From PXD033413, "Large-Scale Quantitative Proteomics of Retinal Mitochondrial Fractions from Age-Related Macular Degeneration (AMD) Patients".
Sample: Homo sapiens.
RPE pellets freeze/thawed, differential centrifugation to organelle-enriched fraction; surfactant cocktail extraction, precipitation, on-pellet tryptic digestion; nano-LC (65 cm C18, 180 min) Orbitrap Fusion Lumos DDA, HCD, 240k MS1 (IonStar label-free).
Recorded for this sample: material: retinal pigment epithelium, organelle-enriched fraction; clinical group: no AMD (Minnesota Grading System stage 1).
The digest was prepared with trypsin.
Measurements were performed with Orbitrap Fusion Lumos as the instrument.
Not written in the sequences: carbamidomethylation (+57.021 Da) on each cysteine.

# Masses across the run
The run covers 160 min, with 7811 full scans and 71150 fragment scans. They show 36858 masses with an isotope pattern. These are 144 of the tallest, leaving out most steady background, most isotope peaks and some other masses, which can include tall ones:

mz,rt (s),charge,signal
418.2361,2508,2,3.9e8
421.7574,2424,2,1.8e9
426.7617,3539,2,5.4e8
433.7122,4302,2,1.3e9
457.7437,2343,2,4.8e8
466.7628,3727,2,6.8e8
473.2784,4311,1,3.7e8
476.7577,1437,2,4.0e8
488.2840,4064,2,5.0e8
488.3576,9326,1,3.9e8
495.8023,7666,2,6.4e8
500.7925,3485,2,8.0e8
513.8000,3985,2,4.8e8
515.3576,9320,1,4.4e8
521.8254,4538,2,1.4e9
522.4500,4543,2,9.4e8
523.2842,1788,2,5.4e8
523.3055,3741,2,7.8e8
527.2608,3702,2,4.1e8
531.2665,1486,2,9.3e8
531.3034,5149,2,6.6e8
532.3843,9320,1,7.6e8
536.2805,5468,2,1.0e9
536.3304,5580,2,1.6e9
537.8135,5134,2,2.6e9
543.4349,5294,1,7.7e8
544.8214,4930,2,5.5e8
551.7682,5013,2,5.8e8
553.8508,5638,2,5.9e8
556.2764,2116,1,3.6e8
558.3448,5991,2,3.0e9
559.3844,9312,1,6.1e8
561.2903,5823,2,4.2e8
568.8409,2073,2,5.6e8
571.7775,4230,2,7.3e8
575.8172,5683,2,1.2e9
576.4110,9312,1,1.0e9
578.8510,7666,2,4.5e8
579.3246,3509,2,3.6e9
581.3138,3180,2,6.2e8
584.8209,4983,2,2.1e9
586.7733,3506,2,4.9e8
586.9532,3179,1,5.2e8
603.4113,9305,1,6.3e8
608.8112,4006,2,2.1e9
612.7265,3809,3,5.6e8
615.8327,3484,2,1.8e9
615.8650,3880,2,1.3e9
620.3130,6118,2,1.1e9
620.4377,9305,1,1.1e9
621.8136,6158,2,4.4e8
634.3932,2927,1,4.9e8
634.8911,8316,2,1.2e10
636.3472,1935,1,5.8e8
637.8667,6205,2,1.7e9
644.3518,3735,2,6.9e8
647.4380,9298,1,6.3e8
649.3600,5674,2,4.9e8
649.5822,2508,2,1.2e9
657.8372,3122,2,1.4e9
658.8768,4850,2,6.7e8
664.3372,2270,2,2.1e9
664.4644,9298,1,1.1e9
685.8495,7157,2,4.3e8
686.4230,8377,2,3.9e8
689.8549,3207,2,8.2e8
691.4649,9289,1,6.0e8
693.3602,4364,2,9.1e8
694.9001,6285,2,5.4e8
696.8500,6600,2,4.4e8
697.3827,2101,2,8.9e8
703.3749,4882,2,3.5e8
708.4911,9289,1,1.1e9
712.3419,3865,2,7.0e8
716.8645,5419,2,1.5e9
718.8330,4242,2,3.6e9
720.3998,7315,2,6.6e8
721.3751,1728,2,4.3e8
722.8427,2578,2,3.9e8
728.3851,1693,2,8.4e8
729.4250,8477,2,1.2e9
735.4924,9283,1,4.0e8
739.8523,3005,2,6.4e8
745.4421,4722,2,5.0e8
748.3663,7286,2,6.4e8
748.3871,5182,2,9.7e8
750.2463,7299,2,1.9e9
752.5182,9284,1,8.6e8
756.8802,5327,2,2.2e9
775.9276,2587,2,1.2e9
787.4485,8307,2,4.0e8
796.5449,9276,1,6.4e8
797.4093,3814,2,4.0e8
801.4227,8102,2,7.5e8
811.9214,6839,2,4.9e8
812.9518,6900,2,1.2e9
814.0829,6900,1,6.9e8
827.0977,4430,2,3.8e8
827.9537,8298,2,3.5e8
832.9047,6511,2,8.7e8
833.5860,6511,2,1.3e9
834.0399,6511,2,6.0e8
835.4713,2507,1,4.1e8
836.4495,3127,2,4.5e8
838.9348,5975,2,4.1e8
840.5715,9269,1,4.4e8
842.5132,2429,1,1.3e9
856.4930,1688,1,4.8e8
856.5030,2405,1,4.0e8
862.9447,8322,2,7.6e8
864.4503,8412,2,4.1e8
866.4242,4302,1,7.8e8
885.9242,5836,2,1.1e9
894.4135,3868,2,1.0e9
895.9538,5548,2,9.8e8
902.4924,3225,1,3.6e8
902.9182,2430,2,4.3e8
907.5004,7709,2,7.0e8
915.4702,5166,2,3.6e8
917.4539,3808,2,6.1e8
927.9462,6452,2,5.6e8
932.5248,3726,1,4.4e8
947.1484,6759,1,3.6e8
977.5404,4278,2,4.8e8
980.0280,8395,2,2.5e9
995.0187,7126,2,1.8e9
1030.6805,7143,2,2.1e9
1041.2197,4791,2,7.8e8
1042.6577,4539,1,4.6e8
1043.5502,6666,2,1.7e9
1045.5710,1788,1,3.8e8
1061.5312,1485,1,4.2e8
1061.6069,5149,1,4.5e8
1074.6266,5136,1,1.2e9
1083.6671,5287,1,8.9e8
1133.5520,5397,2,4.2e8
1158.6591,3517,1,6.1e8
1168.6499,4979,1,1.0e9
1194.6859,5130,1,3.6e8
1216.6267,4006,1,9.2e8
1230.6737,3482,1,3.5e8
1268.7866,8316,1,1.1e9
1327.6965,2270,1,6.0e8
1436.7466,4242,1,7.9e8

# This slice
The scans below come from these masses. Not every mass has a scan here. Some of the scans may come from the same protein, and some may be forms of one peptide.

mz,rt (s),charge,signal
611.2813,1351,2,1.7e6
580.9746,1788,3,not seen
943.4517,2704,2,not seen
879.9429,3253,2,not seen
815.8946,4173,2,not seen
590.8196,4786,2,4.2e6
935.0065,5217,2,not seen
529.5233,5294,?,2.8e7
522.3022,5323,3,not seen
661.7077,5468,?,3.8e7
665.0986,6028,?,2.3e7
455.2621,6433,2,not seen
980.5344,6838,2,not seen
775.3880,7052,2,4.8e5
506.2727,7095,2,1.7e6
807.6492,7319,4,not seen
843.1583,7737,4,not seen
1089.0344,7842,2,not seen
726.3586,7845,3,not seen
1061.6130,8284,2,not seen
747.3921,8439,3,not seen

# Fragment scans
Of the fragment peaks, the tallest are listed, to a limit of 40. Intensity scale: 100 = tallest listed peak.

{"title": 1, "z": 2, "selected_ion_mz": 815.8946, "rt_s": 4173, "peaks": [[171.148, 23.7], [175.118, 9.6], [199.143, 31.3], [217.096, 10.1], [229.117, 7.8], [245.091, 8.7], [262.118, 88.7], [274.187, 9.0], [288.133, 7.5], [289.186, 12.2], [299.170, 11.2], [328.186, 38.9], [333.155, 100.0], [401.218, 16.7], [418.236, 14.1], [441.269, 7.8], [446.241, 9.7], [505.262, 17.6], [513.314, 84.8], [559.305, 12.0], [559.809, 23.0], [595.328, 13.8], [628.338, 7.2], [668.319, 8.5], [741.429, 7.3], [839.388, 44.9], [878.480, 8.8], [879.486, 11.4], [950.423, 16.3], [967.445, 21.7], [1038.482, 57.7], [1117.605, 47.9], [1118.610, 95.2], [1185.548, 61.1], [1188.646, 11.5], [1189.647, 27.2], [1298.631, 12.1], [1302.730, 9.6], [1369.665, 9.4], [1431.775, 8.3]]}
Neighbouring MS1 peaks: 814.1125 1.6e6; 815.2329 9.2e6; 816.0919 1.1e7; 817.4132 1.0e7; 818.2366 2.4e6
Call: FNALFAQGNYSEAAK (prob. 99%)
From: Clathrin heavy chain 1 (CLTC, Q00610)
Peak identities: b2-NH3 245.09, b2 262.12, y3 289.19, int NAL 299.17, b3 333.16, b4 446.24, y5 505.26, y6 668.32, y8 839.39, y9-NH3 950.42, y9 967.45, y10 1038.48, y11 1185.55, y12 1298.63, y13 1369.67
Probable co-eluting peptide: VVEIAPAAHLDPQLR/2 at m/z 814.96, with y1 175.12, b2 199.14, b3 328.19, b4 441.27, y4 513.31, y5 628.34, y6 741.43, y7 878.48, y10 1117.61, y11 1188.65

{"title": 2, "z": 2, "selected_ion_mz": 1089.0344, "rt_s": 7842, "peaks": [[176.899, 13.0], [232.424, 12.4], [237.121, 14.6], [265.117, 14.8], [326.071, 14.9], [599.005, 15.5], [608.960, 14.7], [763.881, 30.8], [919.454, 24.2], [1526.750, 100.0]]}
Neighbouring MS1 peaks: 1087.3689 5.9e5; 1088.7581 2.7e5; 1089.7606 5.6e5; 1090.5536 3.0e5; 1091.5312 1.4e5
Call: TYICLPPAQLYHWVEMR (prob. 60%)
From: Optic atrophy 3 protein (OPA3, Q9H6K4), if the peptide is right
Peak identities: a2 237.12, b2 265.12, y12(2+) 763.88, y12 1526.75

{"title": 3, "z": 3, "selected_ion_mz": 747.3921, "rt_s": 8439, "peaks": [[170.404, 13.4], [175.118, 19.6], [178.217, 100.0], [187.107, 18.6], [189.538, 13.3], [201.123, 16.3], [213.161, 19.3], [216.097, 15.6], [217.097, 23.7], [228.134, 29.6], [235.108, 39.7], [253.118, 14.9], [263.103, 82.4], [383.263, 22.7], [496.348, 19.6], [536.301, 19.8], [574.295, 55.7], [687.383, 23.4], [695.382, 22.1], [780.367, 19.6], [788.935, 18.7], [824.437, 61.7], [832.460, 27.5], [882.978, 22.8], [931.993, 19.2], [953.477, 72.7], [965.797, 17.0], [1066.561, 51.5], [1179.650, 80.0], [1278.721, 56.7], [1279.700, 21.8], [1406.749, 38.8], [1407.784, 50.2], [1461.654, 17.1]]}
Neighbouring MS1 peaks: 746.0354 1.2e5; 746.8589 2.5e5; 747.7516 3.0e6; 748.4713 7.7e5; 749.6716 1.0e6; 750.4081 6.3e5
Call: FDVNTSAVQVLIEHIGNLDR (prob. 99%)
From: Clathrin heavy chain 1 (CLTC, Q00610)
Peak identities: y1 175.12, int VL 213.16, int NT 216.10, int VQ 228.13, a2 235.11, b2 263.10, y5 574.30, y6 687.38, y12-NH3(2+) 695.38, y14(2+) 788.94, y7 824.44, y15(2+) 832.46, y16(2+) 882.98, y8 953.48, y9 1066.56, y10 1179.65, y11 1278.72

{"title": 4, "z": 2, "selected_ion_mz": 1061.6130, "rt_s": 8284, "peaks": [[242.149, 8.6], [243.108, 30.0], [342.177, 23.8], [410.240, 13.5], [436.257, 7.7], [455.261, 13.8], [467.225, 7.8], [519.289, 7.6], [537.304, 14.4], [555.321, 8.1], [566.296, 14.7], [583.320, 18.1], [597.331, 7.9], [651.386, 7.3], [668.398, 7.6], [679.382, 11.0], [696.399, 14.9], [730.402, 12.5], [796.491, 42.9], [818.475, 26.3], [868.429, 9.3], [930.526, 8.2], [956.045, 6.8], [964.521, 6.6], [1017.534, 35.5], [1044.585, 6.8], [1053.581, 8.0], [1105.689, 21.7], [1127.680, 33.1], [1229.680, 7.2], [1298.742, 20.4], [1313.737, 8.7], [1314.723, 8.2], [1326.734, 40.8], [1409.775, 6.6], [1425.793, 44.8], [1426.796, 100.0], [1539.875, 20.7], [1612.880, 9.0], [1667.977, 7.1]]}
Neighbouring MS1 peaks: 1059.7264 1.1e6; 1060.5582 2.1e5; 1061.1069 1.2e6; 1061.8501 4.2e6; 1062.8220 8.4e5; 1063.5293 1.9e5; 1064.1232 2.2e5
Call: LVNQQLLADPLVPPQLTIK + a sodium ion in place of a proton (+21.982 Da) (site open) (prob. 40%)
From: NADH-ubiquinone oxidoreductase 75 kDa subunit, mitochondrial (NDUFS1, P28331), if the peptide is right
Peak identities: int VNQ 342.18, int PPQL 436.26, b4 455.26, int PPQLT 537.30, a5 555.32, b5-NH3 566.30, b5 583.32, b6-NH3 679.38, b6 696.40, y7 796.49, b9 1017.53, y10 1105.69, a12 1298.74, y12 1313.74, b12 1326.73, y15 1667.98

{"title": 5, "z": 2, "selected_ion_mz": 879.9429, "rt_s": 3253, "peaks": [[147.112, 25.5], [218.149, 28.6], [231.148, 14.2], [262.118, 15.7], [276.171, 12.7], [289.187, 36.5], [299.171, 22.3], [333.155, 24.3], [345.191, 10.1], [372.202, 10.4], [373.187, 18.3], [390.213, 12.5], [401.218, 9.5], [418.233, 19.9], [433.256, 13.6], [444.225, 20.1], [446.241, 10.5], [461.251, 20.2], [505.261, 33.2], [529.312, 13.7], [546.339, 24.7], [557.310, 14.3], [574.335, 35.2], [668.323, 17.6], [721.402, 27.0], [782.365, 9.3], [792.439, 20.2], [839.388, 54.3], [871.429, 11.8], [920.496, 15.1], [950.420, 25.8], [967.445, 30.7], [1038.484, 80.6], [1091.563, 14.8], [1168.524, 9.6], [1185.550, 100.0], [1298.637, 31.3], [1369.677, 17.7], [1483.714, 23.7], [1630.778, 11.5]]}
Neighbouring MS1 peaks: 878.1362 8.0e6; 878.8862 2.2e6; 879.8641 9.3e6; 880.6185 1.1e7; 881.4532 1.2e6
Against scan 1, this peptide measures about 128.10 Da heavier. The peaks in common include scan 1's y5, y6, y8, y9, y10, y11, y12 and y13. Moved by the same mass: that scan's b2 to 390.21 (b3 here), b3 to 461.25 (b4 here), b4 to 574.34 (b5 here).
Call: KFNALFAQGNYSEAAK (prob. 99%)
From: Clathrin heavy chain 1 (CLTC, Q00610)
Peak identities: y1 147.11, y2 218.15, int FN 262.12, b2 276.17, y3 289.19, int NAL 299.17, int FNA 333.16, b3-H2O 372.20, b3-NH3 373.19, b3 390.21, y4 418.23, a4 433.26, b4-NH3 444.23, int FNAL 446.24, b4 461.25, y5 505.26, a5 546.34, b5-NH3 557.31, b5 574.34, y6 668.32, b6 721.40, y7 782.37, b7 792.44, y8 839.39, parent-NH3(2+) 871.43, b8 920.50, y9-NH3 950.42, y9 967.45, y10 1038.48, b10 1091.56, y11-NH3 1168.52, y11 1185.55, y12 1298.64, y13 1369.68, y14 1483.71, y15 1630.78

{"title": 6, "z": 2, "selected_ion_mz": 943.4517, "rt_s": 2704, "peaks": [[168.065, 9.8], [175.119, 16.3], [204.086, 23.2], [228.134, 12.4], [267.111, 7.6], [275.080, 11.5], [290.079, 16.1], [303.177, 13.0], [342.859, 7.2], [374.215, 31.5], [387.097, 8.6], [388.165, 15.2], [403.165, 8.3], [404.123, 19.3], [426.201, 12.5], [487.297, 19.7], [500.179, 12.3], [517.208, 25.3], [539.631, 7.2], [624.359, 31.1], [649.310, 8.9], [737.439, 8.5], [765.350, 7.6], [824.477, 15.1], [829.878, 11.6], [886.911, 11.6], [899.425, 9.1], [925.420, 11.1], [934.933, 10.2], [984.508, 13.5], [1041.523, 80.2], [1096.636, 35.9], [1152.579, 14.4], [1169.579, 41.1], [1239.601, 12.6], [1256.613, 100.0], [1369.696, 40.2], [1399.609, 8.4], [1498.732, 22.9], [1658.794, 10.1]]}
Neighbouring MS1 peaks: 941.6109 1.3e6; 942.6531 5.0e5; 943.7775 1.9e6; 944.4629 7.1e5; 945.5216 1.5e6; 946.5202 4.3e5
Call: INCELSQGCSLHLAQR (prob. 99%)
From: Sortilin-related receptor (SORL1, Q92673)
Peak identities: y1 175.12, b2 228.13, int NC 275.08, int CE 290.08, y2 303.18, y3 374.22, b3 388.17, int CEL 403.17, int NCE 404.12, y4 487.30, b4-NH3 500.18, b4 517.21, y5 624.36, y6 737.44, y7 824.48, y14(2+) 829.88, y15(2+) 886.91, parent-NH3(2+) 934.93, y8 984.51, y9 1041.52, y10 1169.58, y11-NH3 1239.60, y11 1256.61, y12 1369.70, b12 1399.61, y13 1498.73, y14 1658.79

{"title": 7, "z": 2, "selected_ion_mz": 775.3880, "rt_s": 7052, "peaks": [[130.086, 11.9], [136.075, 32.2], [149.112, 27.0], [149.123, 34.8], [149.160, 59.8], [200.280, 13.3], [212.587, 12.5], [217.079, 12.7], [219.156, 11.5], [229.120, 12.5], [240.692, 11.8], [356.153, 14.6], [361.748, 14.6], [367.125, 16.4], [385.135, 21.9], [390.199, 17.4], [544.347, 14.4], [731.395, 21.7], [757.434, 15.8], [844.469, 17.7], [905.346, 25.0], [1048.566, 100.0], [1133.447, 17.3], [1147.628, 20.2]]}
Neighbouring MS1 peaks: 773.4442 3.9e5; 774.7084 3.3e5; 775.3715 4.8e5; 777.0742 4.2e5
Call: EGDTVGFLLDLNEK (prob. 90%)
From: RING finger and SPRY domain-containing protein 1 (RSPRY1, Q96DX4)
Peak identities: y1-NH3 130.09, b4-H2O 385.14, y3 390.20, y6 731.40, y7 844.47, y9 1048.57, y10 1147.63

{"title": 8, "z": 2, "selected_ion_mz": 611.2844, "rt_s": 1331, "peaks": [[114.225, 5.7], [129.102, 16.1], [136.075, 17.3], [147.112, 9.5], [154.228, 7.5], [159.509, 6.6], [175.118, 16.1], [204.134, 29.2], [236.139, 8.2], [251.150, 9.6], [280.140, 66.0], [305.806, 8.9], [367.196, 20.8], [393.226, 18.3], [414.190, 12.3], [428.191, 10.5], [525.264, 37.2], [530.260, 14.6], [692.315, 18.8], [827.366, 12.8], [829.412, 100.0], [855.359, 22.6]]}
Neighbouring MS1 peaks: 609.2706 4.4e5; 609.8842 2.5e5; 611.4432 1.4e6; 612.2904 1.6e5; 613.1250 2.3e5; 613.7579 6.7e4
Call: GDERPHYYGK (prob. 99%)
From: Choline transporter-like protein 2 (SLC44A2, Q8IWA5)
Peak identities: y1-H2O 129.10, imm. Y 136.08, y1 147.11, y2 204.13, y3 367.20, b7(2+) 428.19, y8(2+) 525.26, y4 530.26, b6 692.32

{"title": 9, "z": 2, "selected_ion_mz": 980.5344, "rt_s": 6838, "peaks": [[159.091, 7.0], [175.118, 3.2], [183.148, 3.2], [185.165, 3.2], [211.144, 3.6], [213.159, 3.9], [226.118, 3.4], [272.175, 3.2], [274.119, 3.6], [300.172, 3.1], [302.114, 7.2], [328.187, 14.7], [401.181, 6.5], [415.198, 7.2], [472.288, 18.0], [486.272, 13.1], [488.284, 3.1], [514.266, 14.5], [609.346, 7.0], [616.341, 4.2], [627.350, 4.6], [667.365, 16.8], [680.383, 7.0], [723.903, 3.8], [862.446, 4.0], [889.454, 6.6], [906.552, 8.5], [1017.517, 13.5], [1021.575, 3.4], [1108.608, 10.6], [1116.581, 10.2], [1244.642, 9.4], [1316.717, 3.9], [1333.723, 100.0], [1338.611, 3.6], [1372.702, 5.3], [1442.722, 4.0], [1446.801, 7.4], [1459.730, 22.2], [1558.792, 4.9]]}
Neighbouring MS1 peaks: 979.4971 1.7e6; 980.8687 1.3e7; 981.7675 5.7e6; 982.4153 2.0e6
Call: IVDWLPQSDLLAHPSIR (prob. 99%)
From: UDP-glucuronosyltransferase 3A2 (UGT3A2, Q3SY77) (or a close relative)
Peak identities: imm. W 159.09, y1 175.12, int LP-CO 183.15, a2 185.17, int LP 211.14, b2 213.16, int PQ 226.12, int WL-CO 272.18, int DW-CO 274.12, int WL 300.17, int DW 302.11, b3 328.19, int VDW 401.18, int DWL 415.20, y4 472.29, a4 486.27, b4 514.27, y5 609.35, b5 627.35, y12(2+) 667.37, y6 680.38, y13(2+) 723.90, y8 906.55, y9 1021.58, y10 1108.61, y12 1333.72, y13 1446.80
Probable co-eluting peptide: MLSAVSQQVQCIQEALR/2 at m/z 981.00, with y4 488.28, y5 616.34, y7 889.45, y8 1017.52, y9 1116.58, y10 1244.64, y11 1372.70, y12 1459.73, y13 1558.79

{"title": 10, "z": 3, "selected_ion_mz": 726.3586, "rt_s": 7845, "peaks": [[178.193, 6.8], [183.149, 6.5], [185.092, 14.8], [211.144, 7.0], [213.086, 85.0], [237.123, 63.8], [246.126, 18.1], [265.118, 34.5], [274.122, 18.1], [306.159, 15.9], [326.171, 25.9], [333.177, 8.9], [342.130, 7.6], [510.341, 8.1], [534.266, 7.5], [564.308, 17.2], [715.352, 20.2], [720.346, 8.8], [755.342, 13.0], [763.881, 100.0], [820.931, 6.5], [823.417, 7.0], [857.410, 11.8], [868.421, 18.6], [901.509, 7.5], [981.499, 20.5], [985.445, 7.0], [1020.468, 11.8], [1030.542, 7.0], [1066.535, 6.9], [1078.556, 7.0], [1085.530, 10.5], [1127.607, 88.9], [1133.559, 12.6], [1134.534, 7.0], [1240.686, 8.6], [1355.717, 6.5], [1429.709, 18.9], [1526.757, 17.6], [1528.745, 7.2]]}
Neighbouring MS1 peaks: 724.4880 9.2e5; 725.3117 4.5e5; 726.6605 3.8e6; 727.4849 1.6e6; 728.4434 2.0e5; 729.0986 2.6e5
Call: TYICLPPAQLYHWVEMR (prob. 99%)
From: Optic atrophy 3 protein (OPA3, Q9H6K4)
Peak identities: int LP-CO 183.15, int LP 211.14, a2 237.12, int IC-CO 246.13, b2 265.12, int IC 274.12, y2 306.16, y4 534.27, y11(2+) 715.35, y5 720.35, y12(2+) 763.88, y6 857.41, y7 1020.47, y8 1133.56, y11 1429.71, y12 1526.76

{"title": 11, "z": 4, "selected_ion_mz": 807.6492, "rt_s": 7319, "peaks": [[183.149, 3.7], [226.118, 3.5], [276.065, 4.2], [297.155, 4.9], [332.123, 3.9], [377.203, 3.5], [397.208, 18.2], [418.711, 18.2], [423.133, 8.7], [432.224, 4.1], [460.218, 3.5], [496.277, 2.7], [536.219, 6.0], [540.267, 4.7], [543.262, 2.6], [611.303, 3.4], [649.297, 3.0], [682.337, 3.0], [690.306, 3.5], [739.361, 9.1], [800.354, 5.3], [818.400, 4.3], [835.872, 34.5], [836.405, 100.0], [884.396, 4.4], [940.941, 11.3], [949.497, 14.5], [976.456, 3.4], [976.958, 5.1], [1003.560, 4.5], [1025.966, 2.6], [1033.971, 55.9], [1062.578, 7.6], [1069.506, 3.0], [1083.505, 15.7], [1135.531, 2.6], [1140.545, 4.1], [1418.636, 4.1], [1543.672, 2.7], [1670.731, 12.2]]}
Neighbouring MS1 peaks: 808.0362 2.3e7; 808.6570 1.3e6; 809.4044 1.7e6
Call: DCFIIYQGHHGDVGAPIADVILPGAAYTEK (prob. 99%)
From: NADH-ubiquinone oxidoreductase 75 kDa subunit, mitochondrial (NDUFS1, P28331)
Peak identities: int GAP 226.12, b2 276.07, int PGAA 297.16, y3 377.20, int PIAD 397.21, y8(2+) 418.71, b3 423.13, int PGAAY 460.22, int PIADV 496.28, b4 536.22, y4 540.27, y5 611.30, b5 649.30, y6 682.34, y7 739.36, b14(2+) 800.35, y8-H2O 818.40, b15(2+) 835.87, b16(2+) 884.40, b17(2+) 940.94, y9 949.50, b18(2+) 976.46, b18(2+) 13C 976.96, b19(2+) 1033.97, y10 1062.58, b20(2+) 1083.51, b15 1670.73

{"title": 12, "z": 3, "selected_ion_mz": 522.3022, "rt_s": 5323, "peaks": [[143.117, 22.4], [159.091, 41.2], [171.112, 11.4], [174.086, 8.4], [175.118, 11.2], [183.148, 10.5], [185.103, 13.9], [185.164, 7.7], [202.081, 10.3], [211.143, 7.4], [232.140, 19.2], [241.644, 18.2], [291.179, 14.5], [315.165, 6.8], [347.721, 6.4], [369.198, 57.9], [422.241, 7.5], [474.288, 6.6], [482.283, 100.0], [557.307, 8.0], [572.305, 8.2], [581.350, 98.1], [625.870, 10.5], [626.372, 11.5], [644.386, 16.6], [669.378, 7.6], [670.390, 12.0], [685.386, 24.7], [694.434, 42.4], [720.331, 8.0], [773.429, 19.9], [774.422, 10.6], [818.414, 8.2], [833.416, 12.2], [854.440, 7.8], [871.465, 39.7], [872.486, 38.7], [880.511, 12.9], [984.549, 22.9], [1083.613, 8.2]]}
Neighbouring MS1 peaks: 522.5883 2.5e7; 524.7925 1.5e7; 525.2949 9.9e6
Call: NSLKELWLVIHGR (prob. 99%)
From: Cytochrome b5 type B (CYB5B, O43169)
Peak identities: imm. W 159.09, a2 174.09, y1 175.12, y3(2+) 185.10, b2 202.08, y2 232.14, y4(2+) 241.64, y5(2+) 291.18, b3 315.17, y6(2+) 347.72, y3 369.20, y4 482.28, int KELW 557.31, b5 572.31, y5 581.35, y10(2+) 625.87, y10(2+) 13C 626.37, b6 685.39, y6 694.43, b7-NH3 854.44, b7 871.47, y7 880.51, b8 984.55, b9 1083.61

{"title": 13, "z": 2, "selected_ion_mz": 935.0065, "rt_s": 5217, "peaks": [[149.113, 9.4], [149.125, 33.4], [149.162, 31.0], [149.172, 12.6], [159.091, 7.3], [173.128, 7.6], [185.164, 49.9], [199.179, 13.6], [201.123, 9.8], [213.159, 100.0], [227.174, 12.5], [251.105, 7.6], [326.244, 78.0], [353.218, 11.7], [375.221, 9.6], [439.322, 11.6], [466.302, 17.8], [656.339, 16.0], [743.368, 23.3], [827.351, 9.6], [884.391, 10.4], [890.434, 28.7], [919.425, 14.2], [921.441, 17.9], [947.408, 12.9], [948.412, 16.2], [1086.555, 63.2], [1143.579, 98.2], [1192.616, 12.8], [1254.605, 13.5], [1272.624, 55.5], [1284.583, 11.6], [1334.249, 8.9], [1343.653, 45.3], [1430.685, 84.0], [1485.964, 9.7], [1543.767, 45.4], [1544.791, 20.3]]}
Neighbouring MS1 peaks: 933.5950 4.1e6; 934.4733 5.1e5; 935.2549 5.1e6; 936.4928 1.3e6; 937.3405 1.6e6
Call: VIIISAEGPVFSSGHDLK (prob. 99%)
From: Enoyl-CoA hydratase domain-containing protein 3, mitochondrial (ECHDC3, Q96DC8)
Peak identities: int IS-CO 173.13, a2 185.16, int II-CO 199.18, int IS 201.12, b2 213.16, int II 227.17, b3 326.24, y3 375.22, b4 439.32, y6 656.34, y7 743.37, y8 890.43, y10 1086.56, y11 1143.58, y12-H2O 1254.61, y12 1272.62, y13 1343.65, y14 1430.69, y15 1543.77

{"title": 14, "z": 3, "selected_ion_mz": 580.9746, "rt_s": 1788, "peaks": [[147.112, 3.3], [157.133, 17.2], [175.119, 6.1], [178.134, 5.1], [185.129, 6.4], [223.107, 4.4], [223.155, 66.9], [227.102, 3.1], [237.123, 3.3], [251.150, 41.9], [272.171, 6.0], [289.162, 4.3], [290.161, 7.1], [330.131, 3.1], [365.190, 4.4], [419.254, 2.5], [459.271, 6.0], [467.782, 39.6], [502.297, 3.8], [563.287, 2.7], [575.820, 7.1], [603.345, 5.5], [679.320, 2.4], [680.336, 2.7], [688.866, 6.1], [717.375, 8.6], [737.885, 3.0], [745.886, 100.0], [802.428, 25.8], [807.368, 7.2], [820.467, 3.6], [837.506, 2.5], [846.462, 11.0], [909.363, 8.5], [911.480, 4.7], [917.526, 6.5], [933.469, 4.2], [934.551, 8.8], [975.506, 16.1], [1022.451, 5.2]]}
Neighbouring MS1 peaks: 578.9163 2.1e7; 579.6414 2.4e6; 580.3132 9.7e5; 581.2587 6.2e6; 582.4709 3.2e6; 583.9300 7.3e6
Call: HIGGPESEPPQALRPR (prob. 99%)
From: Chloride channel CLIC-like protein 1 (CLCC1, Q96S66)
Peak identities: int AL-CO 157.13, y1 175.12, int AL 185.13, a2 223.16, int PE 227.10, b2 251.15, y2 272.17, b3-H2O 290.16, b4 365.19, y7(2+) 419.25, y8-NH3(2+) 459.27, y8(2+) 467.78, y10(2+) 575.82, y12(2+) 688.87, y13(2+) 717.38, y14(2+) 745.89, y15(2+) 802.43, b8 807.37, y7-NH3 820.47, y7 837.51, y8-NH3 917.53, y8 934.55

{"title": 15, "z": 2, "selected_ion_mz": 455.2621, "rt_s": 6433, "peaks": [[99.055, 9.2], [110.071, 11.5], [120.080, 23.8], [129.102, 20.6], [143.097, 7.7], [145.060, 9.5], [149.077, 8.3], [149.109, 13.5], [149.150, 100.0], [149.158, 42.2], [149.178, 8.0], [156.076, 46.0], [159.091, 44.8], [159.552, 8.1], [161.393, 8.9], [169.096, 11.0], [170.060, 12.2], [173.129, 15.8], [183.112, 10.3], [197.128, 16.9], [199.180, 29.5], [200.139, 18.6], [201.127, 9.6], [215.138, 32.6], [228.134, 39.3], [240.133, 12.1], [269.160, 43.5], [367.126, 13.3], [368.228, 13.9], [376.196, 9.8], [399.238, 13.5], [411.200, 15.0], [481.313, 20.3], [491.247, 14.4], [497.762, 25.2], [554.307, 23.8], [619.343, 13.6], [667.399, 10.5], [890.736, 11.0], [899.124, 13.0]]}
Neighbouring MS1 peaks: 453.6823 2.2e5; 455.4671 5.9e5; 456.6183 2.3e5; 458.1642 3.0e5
Call: ELWLVIH (prob. 99%)
From: Cytochrome b5 type B (CYB5B, O43169)
Peak identities: imm. H 110.07, y1 156.08, imm. W 159.09, a2 215.14, y2 269.16, y3 368.23, int WLV 399.24, b3-H2O 411.20, y4 481.31

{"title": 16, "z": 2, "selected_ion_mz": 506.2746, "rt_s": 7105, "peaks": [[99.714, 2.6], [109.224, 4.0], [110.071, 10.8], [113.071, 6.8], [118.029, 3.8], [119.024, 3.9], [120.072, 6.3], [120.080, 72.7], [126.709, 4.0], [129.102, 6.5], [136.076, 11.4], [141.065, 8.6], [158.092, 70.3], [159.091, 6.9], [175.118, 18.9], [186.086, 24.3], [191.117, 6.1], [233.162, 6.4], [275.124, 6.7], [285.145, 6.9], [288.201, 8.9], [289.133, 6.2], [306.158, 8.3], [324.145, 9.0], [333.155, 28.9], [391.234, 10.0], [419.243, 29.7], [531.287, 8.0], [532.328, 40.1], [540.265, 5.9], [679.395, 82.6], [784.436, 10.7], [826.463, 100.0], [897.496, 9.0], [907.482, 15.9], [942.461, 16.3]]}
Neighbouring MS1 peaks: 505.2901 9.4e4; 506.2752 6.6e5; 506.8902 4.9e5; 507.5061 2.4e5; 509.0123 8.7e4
Call: NAFFLLMR (prob. 99%)
From: Choline transporter-like protein 2 (SLC44A2, Q8IWA5)
Peak identities: imm. F 120.08, a2 158.09, y1 175.12, b2 186.09, y2-NH3 289.13, y2 306.16, b3 333.16, y3 419.24, y4 532.33, y5 679.40, y6 826.46, y7 897.50

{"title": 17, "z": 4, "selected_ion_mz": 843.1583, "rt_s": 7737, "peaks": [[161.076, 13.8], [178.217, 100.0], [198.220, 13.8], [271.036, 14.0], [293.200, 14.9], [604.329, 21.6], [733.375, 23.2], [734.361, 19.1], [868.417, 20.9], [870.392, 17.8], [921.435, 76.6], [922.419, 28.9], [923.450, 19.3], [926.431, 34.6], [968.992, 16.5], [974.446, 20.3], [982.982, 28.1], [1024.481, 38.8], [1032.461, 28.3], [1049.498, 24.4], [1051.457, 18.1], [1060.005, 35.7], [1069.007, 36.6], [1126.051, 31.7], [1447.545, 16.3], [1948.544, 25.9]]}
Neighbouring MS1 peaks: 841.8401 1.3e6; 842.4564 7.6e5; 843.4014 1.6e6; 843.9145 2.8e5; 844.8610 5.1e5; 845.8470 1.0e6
Call: EALPGPHYYTWGDHGGIITAIAQGMETNELK (prob. 60%)
From: Sortilin-related receptor (SORL1, Q92673), if the peptide is right
Peak identities: y5 604.33, y6 733.38, y8 921.44, b17(2+) 926.43, b18(2+) 982.98, b19-H2O(2+) 1024.48, y9-NH3 1032.46, y9 1049.50, b20-H2O(2+) 1060.01, b20(2+) 1069.01

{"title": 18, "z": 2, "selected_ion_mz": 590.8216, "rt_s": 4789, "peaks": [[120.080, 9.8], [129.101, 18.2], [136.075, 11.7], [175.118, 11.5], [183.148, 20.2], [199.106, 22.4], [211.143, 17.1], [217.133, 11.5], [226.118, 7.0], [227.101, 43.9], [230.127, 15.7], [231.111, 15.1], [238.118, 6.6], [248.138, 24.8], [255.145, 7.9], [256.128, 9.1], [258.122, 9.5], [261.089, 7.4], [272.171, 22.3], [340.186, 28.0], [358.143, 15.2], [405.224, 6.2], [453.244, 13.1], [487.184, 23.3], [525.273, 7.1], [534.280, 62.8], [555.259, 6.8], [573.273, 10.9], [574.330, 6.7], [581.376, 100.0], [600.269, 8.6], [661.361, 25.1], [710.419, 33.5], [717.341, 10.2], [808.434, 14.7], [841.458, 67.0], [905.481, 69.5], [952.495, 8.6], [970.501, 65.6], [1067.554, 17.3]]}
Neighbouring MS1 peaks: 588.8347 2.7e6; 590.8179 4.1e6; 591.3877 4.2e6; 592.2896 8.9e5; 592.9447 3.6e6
Call: LPEMEPLVPR (prob. 99%)
From: Pericentriolar material 1 protein (PCM1, Q15154)
Peak identities: y1 175.12, a2 183.15, int PE-CO 199.11, b2 211.14, int PE 227.10, y2-NH3 255.15, int EM 261.09, y2 272.17, b3 340.19, int PEM 358.14, int PEME 487.18, y9-H2O(2+) 525.27, y9(2+) 534.28, y5 581.38, b5 600.27, y6 710.42, y7 841.46, y8-H2O 952.50, y8 970.50, y9 1067.55

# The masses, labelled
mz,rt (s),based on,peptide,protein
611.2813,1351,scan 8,GDERPHYYGK,SLC44A2
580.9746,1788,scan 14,HIGGPESEPPQALRPR,CLCC1
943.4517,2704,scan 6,INCELSQGCSLHLAQR,SORL1
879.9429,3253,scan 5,KFNALFAQGNYSEAAK,CLTC
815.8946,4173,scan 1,FNALFAQGNYSEAAK,CLTC
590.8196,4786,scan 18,LPEMEPLVPR,PCM1
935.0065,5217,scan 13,VIIISAEGPVFSSGHDLK,ECHDC3
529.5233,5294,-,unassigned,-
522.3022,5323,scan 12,NSLKELWLVIHGR,CYB5B
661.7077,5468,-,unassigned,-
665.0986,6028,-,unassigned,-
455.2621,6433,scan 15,ELWLVIH,CYB5B
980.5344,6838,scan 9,IVDWLPQSDLLAHPSIR,UGT3A2 (or a close relative)
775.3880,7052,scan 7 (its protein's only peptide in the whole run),EGDTVGFLLDLNEK,RSPRY1 (rests on one peptide)
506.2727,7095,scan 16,NAFFLLMR,SLC44A2
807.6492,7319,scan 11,DCFIIYQGHHGDVGAPIADVILPGAAYTEK,NDUFS1
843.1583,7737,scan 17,EALPGPHYYTWGDHGGIITAIAQGMETNELK (uncertain),"SORL1, if the peptide is right"
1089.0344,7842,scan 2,TYICLPPAQLYHWVEMR (uncertain),"OPA3, if the peptide is right"
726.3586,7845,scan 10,TYICLPPAQLYHWVEMR,OPA3
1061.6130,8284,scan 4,"LVNQQLLADPLVPPQLTIK, carrying a sodium ion in place of a proton (+21.982 Da) at an undetermined site (only a guess)","NDUFS1, if the peptide is right"
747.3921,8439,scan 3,FDVNTSAVQVLIEHIGNLDR,CLTC

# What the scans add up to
- Scans 1, 3 and 5: 3 peptides of Clathrin heavy chain 1 (CLTC, Q00610). These scans cover residues 367-382 and 1075-1094 of its 1675 residues.
- Scans 8 and 16: 2 peptides of Choline transporter-like protein 2 (SLC44A2, Q8IWA5). These scans cover residues 2-11 and 579-586 of its 706 residues.
- Scans 12 and 15: 2 peptides of Cytochrome b5 type B (CYB5B, O43169). These scans cover residues 36-48 of its 150 residues.